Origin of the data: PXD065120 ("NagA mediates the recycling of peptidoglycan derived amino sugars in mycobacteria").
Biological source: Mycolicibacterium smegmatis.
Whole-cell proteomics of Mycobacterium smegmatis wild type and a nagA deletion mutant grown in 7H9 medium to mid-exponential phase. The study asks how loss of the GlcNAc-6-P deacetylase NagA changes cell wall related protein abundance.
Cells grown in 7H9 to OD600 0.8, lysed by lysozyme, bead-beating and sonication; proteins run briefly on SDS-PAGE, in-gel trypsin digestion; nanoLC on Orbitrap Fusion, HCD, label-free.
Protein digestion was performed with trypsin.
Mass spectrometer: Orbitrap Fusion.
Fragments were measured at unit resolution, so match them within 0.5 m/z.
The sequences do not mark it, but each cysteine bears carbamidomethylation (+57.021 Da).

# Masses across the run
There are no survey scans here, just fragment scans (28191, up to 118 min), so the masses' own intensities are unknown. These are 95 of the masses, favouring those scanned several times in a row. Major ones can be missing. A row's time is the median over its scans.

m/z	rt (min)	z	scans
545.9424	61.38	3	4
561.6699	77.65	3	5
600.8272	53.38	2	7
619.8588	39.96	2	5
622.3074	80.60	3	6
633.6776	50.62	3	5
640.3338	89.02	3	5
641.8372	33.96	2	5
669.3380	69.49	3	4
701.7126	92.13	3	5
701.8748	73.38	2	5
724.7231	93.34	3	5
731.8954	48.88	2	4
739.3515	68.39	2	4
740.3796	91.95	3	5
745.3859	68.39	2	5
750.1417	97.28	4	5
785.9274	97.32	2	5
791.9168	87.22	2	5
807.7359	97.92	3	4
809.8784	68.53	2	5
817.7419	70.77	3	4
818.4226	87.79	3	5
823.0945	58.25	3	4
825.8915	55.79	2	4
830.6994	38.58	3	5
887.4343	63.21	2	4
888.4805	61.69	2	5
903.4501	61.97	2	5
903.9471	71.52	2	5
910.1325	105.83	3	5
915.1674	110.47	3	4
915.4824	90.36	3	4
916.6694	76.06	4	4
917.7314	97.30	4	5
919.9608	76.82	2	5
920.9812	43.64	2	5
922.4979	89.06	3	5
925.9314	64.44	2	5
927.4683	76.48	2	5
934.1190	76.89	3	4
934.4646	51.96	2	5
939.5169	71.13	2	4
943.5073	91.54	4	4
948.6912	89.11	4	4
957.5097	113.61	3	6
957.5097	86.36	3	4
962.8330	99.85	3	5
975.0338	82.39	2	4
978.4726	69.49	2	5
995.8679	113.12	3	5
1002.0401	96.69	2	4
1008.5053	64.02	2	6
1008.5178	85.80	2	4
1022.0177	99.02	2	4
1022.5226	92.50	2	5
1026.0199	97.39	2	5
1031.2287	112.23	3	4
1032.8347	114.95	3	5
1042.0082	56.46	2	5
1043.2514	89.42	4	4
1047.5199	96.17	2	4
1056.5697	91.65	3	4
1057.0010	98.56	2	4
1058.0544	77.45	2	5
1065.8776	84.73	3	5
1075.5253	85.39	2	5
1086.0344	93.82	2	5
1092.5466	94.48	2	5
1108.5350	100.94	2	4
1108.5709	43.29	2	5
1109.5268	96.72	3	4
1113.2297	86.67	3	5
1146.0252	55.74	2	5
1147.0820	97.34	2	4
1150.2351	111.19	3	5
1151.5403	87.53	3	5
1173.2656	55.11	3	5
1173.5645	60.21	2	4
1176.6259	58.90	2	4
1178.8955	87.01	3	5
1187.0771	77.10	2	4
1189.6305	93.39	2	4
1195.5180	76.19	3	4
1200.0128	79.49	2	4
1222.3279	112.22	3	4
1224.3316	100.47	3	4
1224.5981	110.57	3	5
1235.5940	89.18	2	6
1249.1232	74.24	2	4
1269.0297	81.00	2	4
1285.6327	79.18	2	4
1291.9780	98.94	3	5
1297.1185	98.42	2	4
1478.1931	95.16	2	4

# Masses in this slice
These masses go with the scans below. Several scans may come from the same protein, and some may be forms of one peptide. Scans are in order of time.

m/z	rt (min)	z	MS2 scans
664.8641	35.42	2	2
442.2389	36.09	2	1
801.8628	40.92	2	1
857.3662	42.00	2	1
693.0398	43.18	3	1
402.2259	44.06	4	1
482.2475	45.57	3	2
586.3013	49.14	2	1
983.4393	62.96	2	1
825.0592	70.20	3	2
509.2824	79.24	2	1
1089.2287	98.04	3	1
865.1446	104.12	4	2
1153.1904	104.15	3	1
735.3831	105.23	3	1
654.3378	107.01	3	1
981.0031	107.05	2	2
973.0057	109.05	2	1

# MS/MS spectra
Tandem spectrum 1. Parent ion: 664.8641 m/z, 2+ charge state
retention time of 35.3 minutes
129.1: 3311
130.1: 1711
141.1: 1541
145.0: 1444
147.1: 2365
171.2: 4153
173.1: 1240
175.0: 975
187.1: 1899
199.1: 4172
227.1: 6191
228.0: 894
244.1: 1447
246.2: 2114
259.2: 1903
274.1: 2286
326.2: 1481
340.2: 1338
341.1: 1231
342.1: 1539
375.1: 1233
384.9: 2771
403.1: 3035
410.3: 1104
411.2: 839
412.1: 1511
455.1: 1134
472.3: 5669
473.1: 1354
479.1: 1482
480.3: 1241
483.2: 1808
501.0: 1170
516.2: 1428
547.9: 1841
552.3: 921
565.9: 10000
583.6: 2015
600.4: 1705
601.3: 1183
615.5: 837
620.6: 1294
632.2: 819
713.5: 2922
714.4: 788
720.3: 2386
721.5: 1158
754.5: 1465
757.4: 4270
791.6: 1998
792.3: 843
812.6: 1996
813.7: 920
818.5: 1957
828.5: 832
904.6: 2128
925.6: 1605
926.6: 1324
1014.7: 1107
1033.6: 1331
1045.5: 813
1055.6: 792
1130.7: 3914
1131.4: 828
Peak annotations:
  147.1 y1+ +K
  720.3 y6+
  791.6 y7+ +A
  904.6 y8+ +L
  1033.6 y9+ +E
  1130.7 y10+ +P
  565.9 y10++
  615.5 y11++ +V
  199.1 b2+ +VV
  129.1 y1-H2O+
  171.2 a2+
  721.5 y6+ iso1
What it could be:
1. VVPELAHTSTFK: firm, 99%
Protein: Fatty-acid-CoA ligase FadD6 (fadD6, I7GER0)

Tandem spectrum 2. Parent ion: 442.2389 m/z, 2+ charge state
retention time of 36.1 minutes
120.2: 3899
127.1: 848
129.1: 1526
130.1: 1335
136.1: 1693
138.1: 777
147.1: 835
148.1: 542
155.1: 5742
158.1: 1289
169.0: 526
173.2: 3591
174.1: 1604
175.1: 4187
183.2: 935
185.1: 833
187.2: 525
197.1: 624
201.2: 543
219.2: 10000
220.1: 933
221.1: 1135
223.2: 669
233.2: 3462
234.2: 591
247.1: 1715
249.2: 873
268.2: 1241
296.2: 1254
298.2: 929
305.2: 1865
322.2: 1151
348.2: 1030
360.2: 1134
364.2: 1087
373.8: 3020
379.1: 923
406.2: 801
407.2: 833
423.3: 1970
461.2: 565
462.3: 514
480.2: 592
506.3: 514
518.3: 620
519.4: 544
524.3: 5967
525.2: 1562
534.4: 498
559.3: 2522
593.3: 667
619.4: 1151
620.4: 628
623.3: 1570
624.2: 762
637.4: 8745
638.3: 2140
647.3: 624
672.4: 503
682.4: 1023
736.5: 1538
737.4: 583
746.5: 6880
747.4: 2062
Peak annotations:
  175.1 y1+ +R
  322.2 y2+ +F
  423.3 y3+ +T
  524.3 y4+ +T
  637.4 y5+ +L
  736.5 y6+ +V
  247.1 b2+ +M[+15.9949]V
  360.2 b3+ +L
  461.2 b4+ +T
  158.1 y1-NH3+
  305.2 y2-NH3+
  406.2 y3-NH3+
  506.3 y4-H2O+
  619.4 y5-H2O+
  219.2 a2+
  534.4 a5+
  120.2 imm(F)
  525.2 y4+ iso1
  638.3 y5+ iso1
  737.4 y6+ iso1
What it could be:
1. M[+15.9949]VLTTFR: firm, 99%
Protein: Pyridoxamine 5'-phosphate oxidase-related FMN-binding protein (MSMEI_6313, I7GGH2)

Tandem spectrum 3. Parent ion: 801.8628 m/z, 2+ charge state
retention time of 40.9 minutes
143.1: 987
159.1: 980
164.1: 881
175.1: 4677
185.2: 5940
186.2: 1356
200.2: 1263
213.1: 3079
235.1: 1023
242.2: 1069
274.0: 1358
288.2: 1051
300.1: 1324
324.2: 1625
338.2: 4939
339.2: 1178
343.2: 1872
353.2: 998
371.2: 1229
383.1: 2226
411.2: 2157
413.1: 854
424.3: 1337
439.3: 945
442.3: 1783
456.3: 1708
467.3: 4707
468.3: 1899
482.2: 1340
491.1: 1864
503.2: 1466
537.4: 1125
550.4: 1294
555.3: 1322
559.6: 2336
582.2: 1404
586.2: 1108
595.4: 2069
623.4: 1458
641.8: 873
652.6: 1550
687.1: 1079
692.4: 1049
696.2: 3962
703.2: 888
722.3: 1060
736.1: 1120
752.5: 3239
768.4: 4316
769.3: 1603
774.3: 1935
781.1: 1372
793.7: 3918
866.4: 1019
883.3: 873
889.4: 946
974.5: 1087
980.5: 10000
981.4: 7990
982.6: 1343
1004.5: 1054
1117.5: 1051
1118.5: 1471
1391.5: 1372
Peak annotations:
  175.1 y1+ +R
  338.2 y2+ +Y
  467.3 y3+ +E
  582.2 y4+ +D
  768.4 y5+ +W
  883.3 y6+ +D
  442.3 y6++
  980.5 y7+ +P
  1117.5 y8+ +H
  652.6 y10++ +GE
  696.2 y11++ +S
  752.5 y12++ +I
  213.1 b2+ +VI
  300.1 b3+ +S
  623.4 b6+ +GEH
  866.4 y6-NH3+
  1118.5 b10-H2O+
  185.2 a2+
  595.4 a6+
  692.4 a7+
  159.1 imm(W)
  769.3 y5+ iso1
  981.4 y7+ iso1
What it could be:
1. VISGEHPDWDEYR: firm, 99%
Protein: Pyridoxamine 5'-phosphate oxidase-related FMN-binding protein (MSMEI_6313, I7GGH2)

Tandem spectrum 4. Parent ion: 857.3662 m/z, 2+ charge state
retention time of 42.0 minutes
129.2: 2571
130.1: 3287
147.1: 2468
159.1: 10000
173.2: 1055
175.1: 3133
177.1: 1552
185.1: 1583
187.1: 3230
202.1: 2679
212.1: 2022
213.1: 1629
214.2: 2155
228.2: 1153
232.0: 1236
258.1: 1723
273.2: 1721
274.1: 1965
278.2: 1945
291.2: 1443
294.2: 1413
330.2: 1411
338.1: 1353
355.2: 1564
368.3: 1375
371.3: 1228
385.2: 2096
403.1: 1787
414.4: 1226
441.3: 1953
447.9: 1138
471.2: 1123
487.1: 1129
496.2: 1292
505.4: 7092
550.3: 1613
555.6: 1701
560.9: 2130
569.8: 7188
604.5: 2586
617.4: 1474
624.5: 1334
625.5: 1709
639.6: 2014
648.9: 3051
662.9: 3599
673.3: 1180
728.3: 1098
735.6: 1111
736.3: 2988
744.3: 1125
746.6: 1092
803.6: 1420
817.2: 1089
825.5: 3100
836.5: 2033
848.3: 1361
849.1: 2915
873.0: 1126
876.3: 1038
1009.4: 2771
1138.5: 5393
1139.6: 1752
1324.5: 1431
Peak annotations:
  177.1 y2+ +SA
  291.2 y3+ +N
  403.1 b3+ +HQH
  550.3 b4+ +F
  736.3 b6+ +AD
  447.9 b8++ +GT
  1009.4 b9+ +D
  505.4 b9++
  1138.5 b10+ +E
  569.8 b10++
  1324.5 b11+ +W
  662.9 b11++
  273.2 y3-H2O+
  274.1 y3-NH3+
  385.2 b3-H2O+
  876.3 b8-H2O+
  848.3 precursor-H2O++
  159.1 imm(W)
  1139.6 b10+ iso1
What it could be:
1. HQHFADGTDEWVNSA: firm, 99%
Protein: Molybdopterin converting factor, subunit 2 (moaE, A0R446)

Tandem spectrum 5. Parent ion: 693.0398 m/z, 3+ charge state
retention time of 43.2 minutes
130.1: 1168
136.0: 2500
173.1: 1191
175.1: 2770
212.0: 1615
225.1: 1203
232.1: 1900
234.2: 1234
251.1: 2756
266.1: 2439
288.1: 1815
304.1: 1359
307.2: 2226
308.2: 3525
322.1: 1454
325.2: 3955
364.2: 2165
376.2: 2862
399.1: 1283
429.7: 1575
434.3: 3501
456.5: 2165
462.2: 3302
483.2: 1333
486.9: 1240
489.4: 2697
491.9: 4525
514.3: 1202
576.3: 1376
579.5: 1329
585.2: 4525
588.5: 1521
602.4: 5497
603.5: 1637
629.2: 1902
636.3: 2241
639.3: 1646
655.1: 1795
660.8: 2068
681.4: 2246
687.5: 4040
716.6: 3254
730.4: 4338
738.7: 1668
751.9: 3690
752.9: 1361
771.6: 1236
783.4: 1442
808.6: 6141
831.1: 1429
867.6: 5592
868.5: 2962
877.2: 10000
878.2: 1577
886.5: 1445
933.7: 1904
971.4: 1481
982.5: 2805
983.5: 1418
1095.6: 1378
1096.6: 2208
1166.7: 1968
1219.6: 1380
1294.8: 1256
Peak annotations:
  175.1 y1+ +R
  232.1 y2+ +G
  376.2 y4+ +SG
  489.4 y5+ +L
  602.4 y6+ +L
  730.4 y7+ +Q
  867.6 y8+ +H
  434.3 y8++
  1166.7 y11+ +AID
  716.6 y13++ +HQ
  751.9 y14++ +A
  808.6 y15++ +L
  877.2 y16++ +H
  585.2 y16+++
  933.7 y17++ +I
  655.1 y18+++ +P
  212.0 b2+ +NP
  325.2 b3+ +I
  462.2 b4+ +H
  288.1 b5++ +L
  783.4 b7+ +AH
  456.5 b8++ +Q
  738.7 b13++
  307.2 b3-H2O+
  308.2 b3-NH3+
  491.9 y9++ or b9++
  982.5 y9+ or b9+
  1095.6 y10+ or b10+
  603.5 y6+ iso1
  868.5 y8+ iso1
What it could be:
1. NPIHLAHQAIDHQLLSGGR: firm, 99%
Protein: Oxidoreductase/luciferase-like protein (MSMEI_1991, I7FZA3)

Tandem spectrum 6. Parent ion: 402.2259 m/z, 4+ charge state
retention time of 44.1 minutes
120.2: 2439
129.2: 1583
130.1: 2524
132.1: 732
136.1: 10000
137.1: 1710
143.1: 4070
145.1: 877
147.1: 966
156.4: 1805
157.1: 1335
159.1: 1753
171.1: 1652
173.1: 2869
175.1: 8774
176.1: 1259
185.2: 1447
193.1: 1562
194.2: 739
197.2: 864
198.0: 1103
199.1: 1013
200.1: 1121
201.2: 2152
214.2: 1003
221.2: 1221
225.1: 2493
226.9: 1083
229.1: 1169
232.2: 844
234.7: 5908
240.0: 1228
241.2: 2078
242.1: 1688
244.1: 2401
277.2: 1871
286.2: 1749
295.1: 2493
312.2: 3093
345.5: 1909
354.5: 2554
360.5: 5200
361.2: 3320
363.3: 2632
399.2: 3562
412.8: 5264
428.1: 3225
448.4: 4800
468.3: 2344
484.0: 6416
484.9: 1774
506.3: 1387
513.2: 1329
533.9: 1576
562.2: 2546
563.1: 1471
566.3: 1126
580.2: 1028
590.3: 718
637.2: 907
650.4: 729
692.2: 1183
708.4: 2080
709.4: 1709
Peak annotations:
  175.1 y1+ +R
  468.3 y3+ +HR
  234.7 y3++
  412.8 y7++
  448.4 y8++ +A
  484.0 y9++ +A
  590.3 y11++ +LV
  171.1 b2+ +IG
  286.2 b3+ +D
  428.1 b5+ +AA
  143.1 a2+
What it could be:
1. IGDAALVAAVAADHRR: firm, 99%
Protein: Molybdopterin converting factor, subunit 2 (moaE, A0R446)

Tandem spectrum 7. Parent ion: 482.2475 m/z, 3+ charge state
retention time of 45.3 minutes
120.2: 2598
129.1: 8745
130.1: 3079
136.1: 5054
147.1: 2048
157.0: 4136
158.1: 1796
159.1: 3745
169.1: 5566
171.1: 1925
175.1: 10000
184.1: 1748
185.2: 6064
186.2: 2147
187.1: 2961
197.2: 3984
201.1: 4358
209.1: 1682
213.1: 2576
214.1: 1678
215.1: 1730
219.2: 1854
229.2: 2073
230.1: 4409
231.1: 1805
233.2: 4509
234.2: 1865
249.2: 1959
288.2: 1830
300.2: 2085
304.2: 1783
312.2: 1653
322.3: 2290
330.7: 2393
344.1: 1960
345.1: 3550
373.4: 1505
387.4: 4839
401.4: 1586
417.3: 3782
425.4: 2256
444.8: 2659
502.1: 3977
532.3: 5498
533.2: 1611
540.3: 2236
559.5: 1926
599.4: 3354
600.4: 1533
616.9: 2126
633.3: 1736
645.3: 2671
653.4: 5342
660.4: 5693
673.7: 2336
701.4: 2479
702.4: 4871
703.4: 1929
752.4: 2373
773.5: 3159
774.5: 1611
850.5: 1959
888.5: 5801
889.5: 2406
Peak annotations:
  175.1 y1+ +R
  304.2 y2+ +E
  417.3 y3+ +I
  532.3 y4+ +D
  660.4 y5+ +K
  330.7 y5++
  773.5 y6+ +I
  387.4 y6++
  888.5 y7+ +D
  444.8 y7++
  673.7 y11++
  157.0 y1-H2O+
  312.2 b3-NH3+
  533.2 y4+ iso1
  774.5 y6+ iso1
  889.5 y7+ iso1
What it could be:
1. VNDDIDIKDIER: firm, 99%
Protein: SnoaL-like domain-containing protein (MSMEG_0636, A0QQ58)

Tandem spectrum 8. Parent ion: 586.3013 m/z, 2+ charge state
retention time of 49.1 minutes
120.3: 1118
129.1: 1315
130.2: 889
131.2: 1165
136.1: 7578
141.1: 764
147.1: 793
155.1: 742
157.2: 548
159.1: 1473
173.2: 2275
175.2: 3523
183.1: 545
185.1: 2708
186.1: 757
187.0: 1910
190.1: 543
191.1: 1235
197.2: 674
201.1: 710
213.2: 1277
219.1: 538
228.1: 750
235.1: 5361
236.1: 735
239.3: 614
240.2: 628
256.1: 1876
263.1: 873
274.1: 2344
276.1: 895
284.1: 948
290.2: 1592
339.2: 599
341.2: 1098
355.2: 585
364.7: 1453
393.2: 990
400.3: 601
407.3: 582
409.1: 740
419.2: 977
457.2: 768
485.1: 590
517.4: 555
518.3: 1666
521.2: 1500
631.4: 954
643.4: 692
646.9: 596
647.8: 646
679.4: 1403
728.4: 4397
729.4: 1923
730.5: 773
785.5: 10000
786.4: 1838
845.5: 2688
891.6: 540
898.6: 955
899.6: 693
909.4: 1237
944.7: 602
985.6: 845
Peak annotations:
  175.2 y1+ +R
  290.2 y2+ +D
  419.2 y3+ +E
  518.3 y4+ +V
  631.4 y5+ +L
  728.4 y6+ +P
  364.7 y6++
  785.5 y7+ +G
  393.2 y7++
  898.6 y8+ +L
  985.6 y9+ +S
  187.0 b2+ +AD
  274.1 b3+ +S
  157.2 y1-H2O+
  256.1 b3-H2O+
  159.1 a2+
  729.4 y6+ iso1
  786.4 y7+ iso1
  899.6 y8+ iso1
What it could be:
1. ADSLGPLVEDR: firm, 99%
Protein: PfkB (MSMEI_4529, I7FQH6)

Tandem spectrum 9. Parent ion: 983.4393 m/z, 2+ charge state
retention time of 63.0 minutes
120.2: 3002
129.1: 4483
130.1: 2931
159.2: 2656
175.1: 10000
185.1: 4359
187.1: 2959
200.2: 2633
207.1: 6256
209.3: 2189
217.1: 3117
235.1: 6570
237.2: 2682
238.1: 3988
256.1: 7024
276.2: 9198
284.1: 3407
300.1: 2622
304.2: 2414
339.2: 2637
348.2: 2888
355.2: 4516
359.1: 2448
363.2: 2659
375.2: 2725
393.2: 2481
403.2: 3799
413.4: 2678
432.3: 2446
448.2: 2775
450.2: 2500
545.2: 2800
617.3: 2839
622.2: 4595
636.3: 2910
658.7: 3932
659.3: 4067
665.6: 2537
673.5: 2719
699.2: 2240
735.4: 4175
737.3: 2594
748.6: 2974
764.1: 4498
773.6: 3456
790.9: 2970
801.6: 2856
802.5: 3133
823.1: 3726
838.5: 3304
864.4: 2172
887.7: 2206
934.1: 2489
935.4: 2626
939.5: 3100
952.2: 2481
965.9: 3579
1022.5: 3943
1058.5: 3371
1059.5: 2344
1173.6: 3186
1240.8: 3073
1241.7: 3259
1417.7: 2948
Peak annotations:
  276.2 y2+ +EK
  448.2 y4+ +AT
  622.2 y6+ +SS
  737.3 y7+ +D
  838.5 y8+ +T
  1058.5 y10+ +GY
  1173.6 y11+ +D
  1417.7 y13+ +PF
  773.6 y14++ +Q
  934.1 y17++ +SSF
  187.1 b2+ +VS
  129.1 y1-H2O+
  359.1 y3-H2O+
  256.1 b3-H2O+
  403.2 b4-H2O+
  159.2 a2+
  393.2 a4+
  120.2 imm(F)
  1059.5 y10+ iso1
What it could be:
1. VSSFQPFDGYTDSSATEK: firm, 99%
Protein: Fatty-acid-CoA ligase FadD6 (fadD6, I7GER0)

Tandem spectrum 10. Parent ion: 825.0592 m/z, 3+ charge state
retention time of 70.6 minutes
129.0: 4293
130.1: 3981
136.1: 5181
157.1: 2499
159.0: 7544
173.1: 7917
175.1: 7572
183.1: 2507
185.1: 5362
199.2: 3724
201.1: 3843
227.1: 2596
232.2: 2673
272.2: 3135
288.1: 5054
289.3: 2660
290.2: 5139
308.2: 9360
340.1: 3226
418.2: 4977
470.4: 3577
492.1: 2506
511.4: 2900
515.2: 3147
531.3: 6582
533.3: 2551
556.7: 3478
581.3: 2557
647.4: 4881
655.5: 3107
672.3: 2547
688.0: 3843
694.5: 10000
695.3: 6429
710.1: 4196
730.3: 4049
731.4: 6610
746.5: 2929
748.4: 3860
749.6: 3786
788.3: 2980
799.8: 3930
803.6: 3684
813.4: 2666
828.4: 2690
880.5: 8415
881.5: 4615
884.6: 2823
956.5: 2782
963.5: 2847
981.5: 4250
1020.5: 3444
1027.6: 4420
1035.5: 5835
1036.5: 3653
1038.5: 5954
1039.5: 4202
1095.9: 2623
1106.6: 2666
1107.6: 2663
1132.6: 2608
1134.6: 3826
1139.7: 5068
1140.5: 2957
Peak annotations:
  175.1 y1+ +R
  290.2 y2+ +D
  418.2 y3+ +Q
  531.3 y4+ +L
  694.5 y5+ +Y
  880.5 y6+ +W
  981.5 y7+ +T
  1038.5 y8+ +G
  1139.7 y9+ +T
  308.2 b3+ +VAH
  647.4 b6+ +PEI
  748.4 b7+ +T
  1134.6 b11+
  157.1 y1-H2O+
  788.3 b16-H2O++
  136.1 imm(Y)
  159.0 imm(W)
  881.5 y6+ iso1
  1039.5 y8+ iso1
  1140.5 y9+ iso1
What it could be:
1. VAHPEITVDGDEATGTWYLQDR: firm, 99%
Protein: SnoaL-like domain-containing protein (MSMEG_0636, A0QQ58)

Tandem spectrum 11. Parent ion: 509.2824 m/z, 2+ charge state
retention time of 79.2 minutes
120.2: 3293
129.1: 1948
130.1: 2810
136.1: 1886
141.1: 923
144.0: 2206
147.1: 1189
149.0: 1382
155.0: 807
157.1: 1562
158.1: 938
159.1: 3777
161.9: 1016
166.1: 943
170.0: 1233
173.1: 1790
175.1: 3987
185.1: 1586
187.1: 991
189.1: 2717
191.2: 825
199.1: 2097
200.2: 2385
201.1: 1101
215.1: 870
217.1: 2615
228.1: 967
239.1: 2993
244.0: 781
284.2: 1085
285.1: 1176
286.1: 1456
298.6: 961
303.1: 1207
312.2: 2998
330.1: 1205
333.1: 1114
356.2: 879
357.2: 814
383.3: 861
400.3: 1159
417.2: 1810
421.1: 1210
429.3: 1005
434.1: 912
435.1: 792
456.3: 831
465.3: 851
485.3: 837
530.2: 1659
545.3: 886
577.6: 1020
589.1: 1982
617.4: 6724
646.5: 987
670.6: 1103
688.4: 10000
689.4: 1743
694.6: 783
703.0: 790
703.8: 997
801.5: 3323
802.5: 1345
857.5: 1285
Peak annotations:
  175.1 y1+ +R
  417.2 y3+ +LE
  530.2 y4+ +L
  617.4 y5+ +S
  688.4 y6+ +A
  801.5 y7+ +L
  217.1 b2+ +DT
  330.1 b3+ +L
  157.1 y1-H2O+
  286.1 y2-H2O+
  400.3 y3-NH3+
  199.1 b2-H2O+
  312.2 b3-H2O+
  383.3 b4-H2O+
  189.1 a2+
  689.4 y6+ iso1
  802.5 y7+ iso1
What it could be:
1. DTLASLLER: firm, 99%
Protein: NAD dependent epimerase/dehydratase family protein (MSMEG_4034, A0QZI2)

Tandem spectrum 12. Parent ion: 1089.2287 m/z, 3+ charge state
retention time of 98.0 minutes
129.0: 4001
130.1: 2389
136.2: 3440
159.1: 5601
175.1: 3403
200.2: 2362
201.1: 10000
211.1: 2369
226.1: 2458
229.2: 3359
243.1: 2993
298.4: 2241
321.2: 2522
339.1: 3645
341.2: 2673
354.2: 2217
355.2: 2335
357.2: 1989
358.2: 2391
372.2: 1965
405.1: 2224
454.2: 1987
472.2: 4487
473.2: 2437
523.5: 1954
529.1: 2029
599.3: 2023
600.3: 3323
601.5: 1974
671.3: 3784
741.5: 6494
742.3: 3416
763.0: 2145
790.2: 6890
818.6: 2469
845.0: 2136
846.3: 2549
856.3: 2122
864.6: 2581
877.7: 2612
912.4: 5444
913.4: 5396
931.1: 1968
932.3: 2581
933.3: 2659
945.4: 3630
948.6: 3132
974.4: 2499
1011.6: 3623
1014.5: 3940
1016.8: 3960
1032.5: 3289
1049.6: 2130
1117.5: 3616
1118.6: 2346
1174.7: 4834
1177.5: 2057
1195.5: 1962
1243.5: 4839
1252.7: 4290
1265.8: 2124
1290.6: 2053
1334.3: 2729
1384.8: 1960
Peak annotations:
  175.1 y1+ +R
  671.3 y6+
  912.4 y9+ +GAL
  1011.6 y10+ +V
  1174.7 y11+ +Y
  1384.8 y13+ +PI
  741.5 y14++ +P
  790.2 y15++ +P
  818.6 y16++ +G
  948.6 y18++ +PY
  1117.5 y22++
  600.3 b5+
  945.4 b8+ +PTF
  1032.5 b9+ +S
  1177.5 b22++
  372.2 y3-NH3+
  211.1 a2+
  136.2 imm(Y)
What it could be:
1. HTLM[+15.9949]TPTFSPGPSPYGPPPIYVGALGPQLTR: good, 90%
Protein: Oxidoreductase/luciferase-like protein (MSMEI_1991, I7FZA3)

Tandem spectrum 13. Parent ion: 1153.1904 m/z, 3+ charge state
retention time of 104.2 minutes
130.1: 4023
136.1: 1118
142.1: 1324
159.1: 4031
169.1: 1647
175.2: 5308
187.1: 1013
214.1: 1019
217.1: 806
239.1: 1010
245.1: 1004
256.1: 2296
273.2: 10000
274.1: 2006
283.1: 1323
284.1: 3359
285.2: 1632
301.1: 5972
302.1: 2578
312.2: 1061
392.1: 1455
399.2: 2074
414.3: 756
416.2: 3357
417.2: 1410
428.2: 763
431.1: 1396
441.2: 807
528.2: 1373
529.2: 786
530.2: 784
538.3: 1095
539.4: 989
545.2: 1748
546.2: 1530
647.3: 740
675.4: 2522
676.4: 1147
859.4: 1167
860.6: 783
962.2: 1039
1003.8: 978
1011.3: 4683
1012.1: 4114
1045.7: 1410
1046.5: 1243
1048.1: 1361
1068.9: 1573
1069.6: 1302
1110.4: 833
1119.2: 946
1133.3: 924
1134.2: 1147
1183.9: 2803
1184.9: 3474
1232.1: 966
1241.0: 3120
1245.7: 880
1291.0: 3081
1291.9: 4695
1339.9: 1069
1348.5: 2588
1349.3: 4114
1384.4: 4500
Peak annotations:
  175.2 y1+ +R
  538.3 y4+ +FTD
  675.4 y5+ +H
  859.4 y7+ +AL
  1045.7 y9+ +GE
  1245.7 y11+ +SL
  1011.3 y18++
  1068.9 y19++ +D
  1133.3 y20++ +E
  1183.9 y21++ +T
  1348.5 y24++ +DTL
  301.1 b2+ +NW
  416.2 b3+ +D
  545.2 b4+ +E
  283.1 b2-H2O+
  284.1 b2-NH3+
  399.2 b3-NH3+
  528.2 b4-NH3+
  273.2 a2+
  1291.0 y23++ or b23-H2O++
  136.1 imm(Y)
  159.1 imm(W)
  676.4 y5+ iso1
  860.6 y7+ iso1
What it could be:
1. NWDEFADTLTEDVRGDYGQSLGEALHFTDR: firm, 99%
Protein: SnoaL-like domain-containing protein (MSMEG_0636, A0QQ58)

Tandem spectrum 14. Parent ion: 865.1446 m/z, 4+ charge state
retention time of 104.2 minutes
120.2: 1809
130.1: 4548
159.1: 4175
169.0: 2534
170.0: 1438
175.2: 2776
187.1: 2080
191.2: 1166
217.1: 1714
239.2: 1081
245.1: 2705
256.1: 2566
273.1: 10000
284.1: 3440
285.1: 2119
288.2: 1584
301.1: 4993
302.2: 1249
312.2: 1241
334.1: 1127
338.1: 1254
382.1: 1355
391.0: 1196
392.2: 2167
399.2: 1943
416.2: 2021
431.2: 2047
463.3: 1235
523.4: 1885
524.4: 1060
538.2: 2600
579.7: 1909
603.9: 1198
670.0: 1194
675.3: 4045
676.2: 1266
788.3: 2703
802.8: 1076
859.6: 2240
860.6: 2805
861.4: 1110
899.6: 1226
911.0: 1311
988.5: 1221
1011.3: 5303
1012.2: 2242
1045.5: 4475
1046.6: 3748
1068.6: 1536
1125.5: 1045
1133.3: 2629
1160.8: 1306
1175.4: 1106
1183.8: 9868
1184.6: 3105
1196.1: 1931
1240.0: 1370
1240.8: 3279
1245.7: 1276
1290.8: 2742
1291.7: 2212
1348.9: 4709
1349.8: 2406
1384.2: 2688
Same neutral mass as scan 13, in a different charge state and at about the same time. Shared peaks include scan 13's y4+, y5+, y9+, y11+, y18++, y19++, y20++ and y21++.
Peak annotations:
  175.2 y1+ +R
  538.2 y4+ +FTD
  675.3 y5+ +H
  788.3 y6+ +L
  988.5 y8+ +EA
  1045.5 y9+ +G
  523.4 y9++
  1245.7 y11+ +SL
  1011.3 y18++
  1068.6 y19++ +D
  1133.3 y20++ +E
  1183.8 y21++ +T
  1240.0 y22++ +L
  1290.8 y23++ +T
  301.1 b2+ +NW
  416.2 b3+ +D
  284.1 b2-NH3+
  399.2 b3-NH3+
  273.1 a2+
  159.1 imm(W)
  676.2 y5+ iso1
  1046.6 y9+ iso1
What it could be:
1. NWDEFADTLTEDVRGDYGQSLGEALHFTDR: firm, 99%
Protein: SnoaL-like domain-containing protein (MSMEG_0636, A0QQ58)

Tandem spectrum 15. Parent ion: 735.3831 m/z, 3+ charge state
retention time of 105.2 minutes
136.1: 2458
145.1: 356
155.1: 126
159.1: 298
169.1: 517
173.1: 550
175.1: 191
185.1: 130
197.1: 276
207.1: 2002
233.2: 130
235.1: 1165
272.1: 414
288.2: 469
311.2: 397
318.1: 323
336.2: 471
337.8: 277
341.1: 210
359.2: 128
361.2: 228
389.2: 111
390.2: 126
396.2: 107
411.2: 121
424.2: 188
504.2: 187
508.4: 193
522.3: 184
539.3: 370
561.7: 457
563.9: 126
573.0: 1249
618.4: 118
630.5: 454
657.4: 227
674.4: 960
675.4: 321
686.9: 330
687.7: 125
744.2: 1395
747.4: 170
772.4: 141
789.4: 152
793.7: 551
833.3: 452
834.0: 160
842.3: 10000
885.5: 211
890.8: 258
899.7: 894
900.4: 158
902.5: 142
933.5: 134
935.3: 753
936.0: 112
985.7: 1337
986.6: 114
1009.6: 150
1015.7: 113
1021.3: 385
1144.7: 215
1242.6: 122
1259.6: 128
Peak annotations:
  272.1 y2+ +PR
  674.4 y5+ +FVR
  337.8 y5++
  1144.7 y9+
  573.0 y9++
  630.5 y10++ +D
  686.9 y11++ +L
  744.2 y12++ +N
  793.7 y13++ +V
  842.3 y14++ +P
  561.7 y14+++
  899.7 y15++ +D
  935.3 y16++ +A
  985.7 y17++ +T
  1021.3 y18++ +A
  235.1 b2+ +YA
  336.2 b3+ +T
  885.5 y7-NH3+
  318.1 b3-H2O+
  207.1 a2+
  136.1 imm(Y)
  675.4 y5+ iso1
What it could be:
1. YATADPVNLDELLDFVRPR: firm, 99%
Protein: Pyridoxamine 5'-phosphate oxidase-related FMN-binding protein (MSMEI_6313, I7GGH2)

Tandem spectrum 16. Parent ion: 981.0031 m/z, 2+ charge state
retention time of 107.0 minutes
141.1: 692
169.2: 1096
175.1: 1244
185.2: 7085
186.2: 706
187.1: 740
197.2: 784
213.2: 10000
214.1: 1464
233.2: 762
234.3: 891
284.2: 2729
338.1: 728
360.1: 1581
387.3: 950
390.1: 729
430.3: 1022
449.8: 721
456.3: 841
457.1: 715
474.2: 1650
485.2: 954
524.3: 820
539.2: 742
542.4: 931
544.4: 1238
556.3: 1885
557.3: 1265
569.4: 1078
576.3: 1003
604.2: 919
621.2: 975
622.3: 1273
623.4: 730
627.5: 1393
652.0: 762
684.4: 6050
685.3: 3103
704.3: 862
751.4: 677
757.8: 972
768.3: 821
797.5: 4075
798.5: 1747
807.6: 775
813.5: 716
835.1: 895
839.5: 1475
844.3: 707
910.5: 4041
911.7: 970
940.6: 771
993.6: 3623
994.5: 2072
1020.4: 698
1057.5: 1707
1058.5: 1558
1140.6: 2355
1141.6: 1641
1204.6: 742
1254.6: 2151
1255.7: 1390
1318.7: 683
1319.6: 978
Peak annotations:
  175.1 y1+ +R
  338.1 y2+ +Y
  485.2 y3+ +F
  556.3 y4+ +A
  627.5 y5+ +A
  684.4 y6+ +G
  797.5 y7+ +I
  910.5 y8+ +L
  1057.5 y9+ +M[+15.9949]
  1204.6 y10+ +F
  1318.7 y11+ +N
  839.5 y14++ +PDF
  213.2 b2+ +VI
  284.2 b3+ +A
  539.2 y4-NH3+
  185.2 a2+
  685.3 y6+ iso1
  798.5 y7+ iso1
  911.7 y8+ iso1
What it could be:
1. VIAPDFNFM[+15.9949]LIGAAFYR: firm, 99%
Protein: SnoaL-like domain-containing protein (MSMEG_0636, A0QQ58)

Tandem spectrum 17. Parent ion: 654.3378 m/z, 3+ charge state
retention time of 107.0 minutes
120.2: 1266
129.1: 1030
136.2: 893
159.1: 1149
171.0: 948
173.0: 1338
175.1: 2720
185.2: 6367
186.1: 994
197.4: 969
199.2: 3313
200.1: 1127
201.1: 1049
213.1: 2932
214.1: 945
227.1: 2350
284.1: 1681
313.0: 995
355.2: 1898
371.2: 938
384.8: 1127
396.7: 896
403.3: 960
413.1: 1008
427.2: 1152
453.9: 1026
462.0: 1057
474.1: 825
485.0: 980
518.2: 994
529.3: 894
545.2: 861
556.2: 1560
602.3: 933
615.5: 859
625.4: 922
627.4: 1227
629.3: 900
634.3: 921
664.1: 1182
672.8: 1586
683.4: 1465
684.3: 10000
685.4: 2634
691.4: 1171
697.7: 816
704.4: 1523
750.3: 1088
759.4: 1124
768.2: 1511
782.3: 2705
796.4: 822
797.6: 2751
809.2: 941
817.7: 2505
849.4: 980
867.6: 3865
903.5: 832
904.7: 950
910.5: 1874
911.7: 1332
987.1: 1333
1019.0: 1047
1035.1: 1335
The same neutral mass as scan 16, in a different charge state and at about the same time. Shared peaks include that scan's b2+, b3+, y1+, y4+, y5+, y6+ and y8+.
Peak annotations:
  175.1 y1+ +R
  556.2 y4+ +AFY
  627.4 y5+ +A
  684.3 y6+ +G
  910.5 y8+ +LI
  529.3 y9++ +M[+15.9949]
  213.1 b2+ +VI
  284.1 b3+ +A
  185.2 a2+
  120.2 imm(F)
  136.2 imm(Y)
  685.4 y6+ iso1
What it could be:
1. VIAPDFNFM[+15.9949]LIGAAFYR: firm, 99%
Protein: SnoaL-like domain-containing protein (MSMEG_0636, A0QQ58)

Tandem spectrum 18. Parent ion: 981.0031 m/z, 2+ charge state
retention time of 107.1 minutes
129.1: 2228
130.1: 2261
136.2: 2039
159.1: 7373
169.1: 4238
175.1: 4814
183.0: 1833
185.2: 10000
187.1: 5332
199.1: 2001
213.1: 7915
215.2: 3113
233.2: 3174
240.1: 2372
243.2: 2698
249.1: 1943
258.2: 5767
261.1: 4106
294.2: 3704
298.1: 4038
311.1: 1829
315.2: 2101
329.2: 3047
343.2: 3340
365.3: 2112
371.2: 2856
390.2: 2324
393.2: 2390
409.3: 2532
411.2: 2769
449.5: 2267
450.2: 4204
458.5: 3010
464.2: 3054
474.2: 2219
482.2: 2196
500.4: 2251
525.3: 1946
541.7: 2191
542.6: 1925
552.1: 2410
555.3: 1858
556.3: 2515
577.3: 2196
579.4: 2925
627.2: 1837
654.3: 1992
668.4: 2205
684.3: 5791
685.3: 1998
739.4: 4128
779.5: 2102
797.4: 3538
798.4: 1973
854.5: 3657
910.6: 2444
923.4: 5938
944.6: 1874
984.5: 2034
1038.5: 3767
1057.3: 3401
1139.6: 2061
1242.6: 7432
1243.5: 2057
Same precursor as scan 16 and at about the same time. The peaks in common include scan 16's b2+, y1+, y4+, y6+, y7+ and y8+.
Peak annotations:
  175.1 y1+ +R
  556.3 y4+ +AFY
  684.3 y6+ +GA
  797.4 y7+ +I
  910.6 y8+ +L
  213.1 b2+ +VI
  739.4 b7-H2O+
  185.2 a2+
  136.2 imm(Y)
  685.3 y6+ iso1
  798.4 y7+ iso1
What it could be:
1. VIAPDFNFM[+15.9949]LIGAAFYR: firm, 99%
Protein: SnoaL-like domain-containing protein (MSMEG_0636, A0QQ58)

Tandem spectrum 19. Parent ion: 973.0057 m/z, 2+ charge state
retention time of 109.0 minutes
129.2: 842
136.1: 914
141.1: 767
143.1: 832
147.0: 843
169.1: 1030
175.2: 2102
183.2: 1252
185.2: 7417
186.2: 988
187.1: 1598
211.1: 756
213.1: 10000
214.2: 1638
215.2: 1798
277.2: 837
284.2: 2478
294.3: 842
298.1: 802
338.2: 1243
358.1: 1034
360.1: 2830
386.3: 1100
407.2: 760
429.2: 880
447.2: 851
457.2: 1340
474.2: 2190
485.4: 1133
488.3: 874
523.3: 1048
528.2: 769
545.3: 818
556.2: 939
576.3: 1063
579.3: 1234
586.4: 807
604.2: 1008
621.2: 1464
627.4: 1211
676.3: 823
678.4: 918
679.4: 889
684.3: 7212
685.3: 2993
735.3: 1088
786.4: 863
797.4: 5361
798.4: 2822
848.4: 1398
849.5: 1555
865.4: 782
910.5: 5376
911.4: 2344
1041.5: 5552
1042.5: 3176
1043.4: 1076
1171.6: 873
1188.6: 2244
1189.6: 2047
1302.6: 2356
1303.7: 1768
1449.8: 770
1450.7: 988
Against scan 17, the neutral mass is about 15.99 Da lighter. Shared peaks include that scan's b2+, b3+, y1+, y4+, y5+, y6+ and y8+.
Peak annotations:
  175.2 y1+ +R
  338.2 y2+ +Y
  556.2 y4+ +AF
  627.4 y5+ +A
  684.3 y6+ +G
  797.4 y7+ +I
  910.5 y8+ +L
  1041.5 y9+ +M
  1188.6 y10+ +F
  1302.6 y11+ +N
  1449.8 y12+ +F
  213.1 b2+ +VI
  284.2 b3+ +A
  1171.6 y10-NH3+
  185.2 a2+
  136.1 imm(Y)
  685.3 y6+ iso1
  798.4 y7+ iso1
  911.4 y8+ iso1
  1042.5 y9+ iso1
  1189.6 y10+ iso1
  1303.7 y11+ iso1
What it could be:
1. VIAPDFNFMLIGAAFYR: firm, 99%
Protein: SnoaL-like domain-containing protein (MSMEG_0636, A0QQ58)

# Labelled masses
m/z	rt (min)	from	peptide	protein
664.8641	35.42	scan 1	VVPELAHTSTFK	fadD6
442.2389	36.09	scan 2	M[+15.9949]VLTTFR	Pyridoxamine 5'-phosphate oxidase-related FMN-binding protein (I7GGH2)
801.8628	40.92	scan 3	VISGEHPDWDEYR	Pyridoxamine 5'-phosphate oxidase-related FMN-binding protein (I7GGH2)
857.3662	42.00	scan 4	HQHFADGTDEWVNSA	moaE
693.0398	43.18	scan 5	NPIHLAHQAIDHQLLSGGR	Oxidoreductase/luciferase-like protein (I7FZA3)
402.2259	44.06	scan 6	IGDAALVAAVAADHRR	moaE
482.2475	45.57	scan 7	VNDDIDIKDIER	SnoaL-like domain-containing protein (A0QQ58)
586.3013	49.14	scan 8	ADSLGPLVEDR	PfkB (I7FQH6)
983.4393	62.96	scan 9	VSSFQPFDGYTDSSATEK	fadD6
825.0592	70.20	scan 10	VAHPEITVDGDEATGTWYLQDR	SnoaL-like domain-containing protein (A0QQ58)
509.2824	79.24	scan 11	DTLASLLER	NAD dependent epimerase/dehydratase family protein (A0QZI2)
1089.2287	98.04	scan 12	HTLM[+15.9949]TPTFSPGPSPYGPPPIYVGALGPQLTR	Oxidoreductase/luciferase-like protein (I7FZA3)
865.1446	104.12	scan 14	NWDEFADTLTEDVRGDYGQSLGEALHFTDR	SnoaL-like domain-containing protein (A0QQ58)
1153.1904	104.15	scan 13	NWDEFADTLTEDVRGDYGQSLGEALHFTDR	SnoaL-like domain-containing protein (A0QQ58)
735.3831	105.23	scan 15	YATADPVNLDELLDFVRPR	Pyridoxamine 5'-phosphate oxidase-related FMN-binding protein (I7GGH2)
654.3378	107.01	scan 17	VIAPDFNFM[+15.9949]LIGAAFYR	SnoaL-like domain-containing protein (A0QQ58)
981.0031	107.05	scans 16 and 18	VIAPDFNFM[+15.9949]LIGAAFYR	SnoaL-like domain-containing protein (A0QQ58)
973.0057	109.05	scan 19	VIAPDFNFMLIGAAFYR	SnoaL-like domain-containing protein (A0QQ58)

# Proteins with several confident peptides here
- Scans 1 and 9: 2 peptides of Fatty-acid-CoA ligase FadD6 (fadD6, I7GER0). These scans cover residues 402-419 and 533-544 of its 592 residues.
- Scans 2, 3 and 15: 3 peptides of Pyridoxamine 5'-phosphate oxidase-related FMN-binding protein (MSMEI_6313, I7GGH2). These scans cover residues 5-23, 26-32 and 110-122 of its 151 residues.
- Scans 4 and 6: 2 peptides of Molybdopterin converting factor, subunit 2 (moaE, A0R446). These scans cover residues 91-106 and 128-142 of its 142 residues.
- Scans 5 and 12: 2 peptides of Oxidoreductase/luciferase-like protein (MSMEI_1991, I7FZA3). These scans cover residues 70-88 and 145-175 of its 336 residues.
- Scans 7, 10, 13, 14, 16, 17, 18 and 19: 4 peptides of SnoaL-like domain-containing protein (MSMEG_0636, A0QQ58). These scans cover residues 7-18, 31-60 and 81-119 of its 161 residues.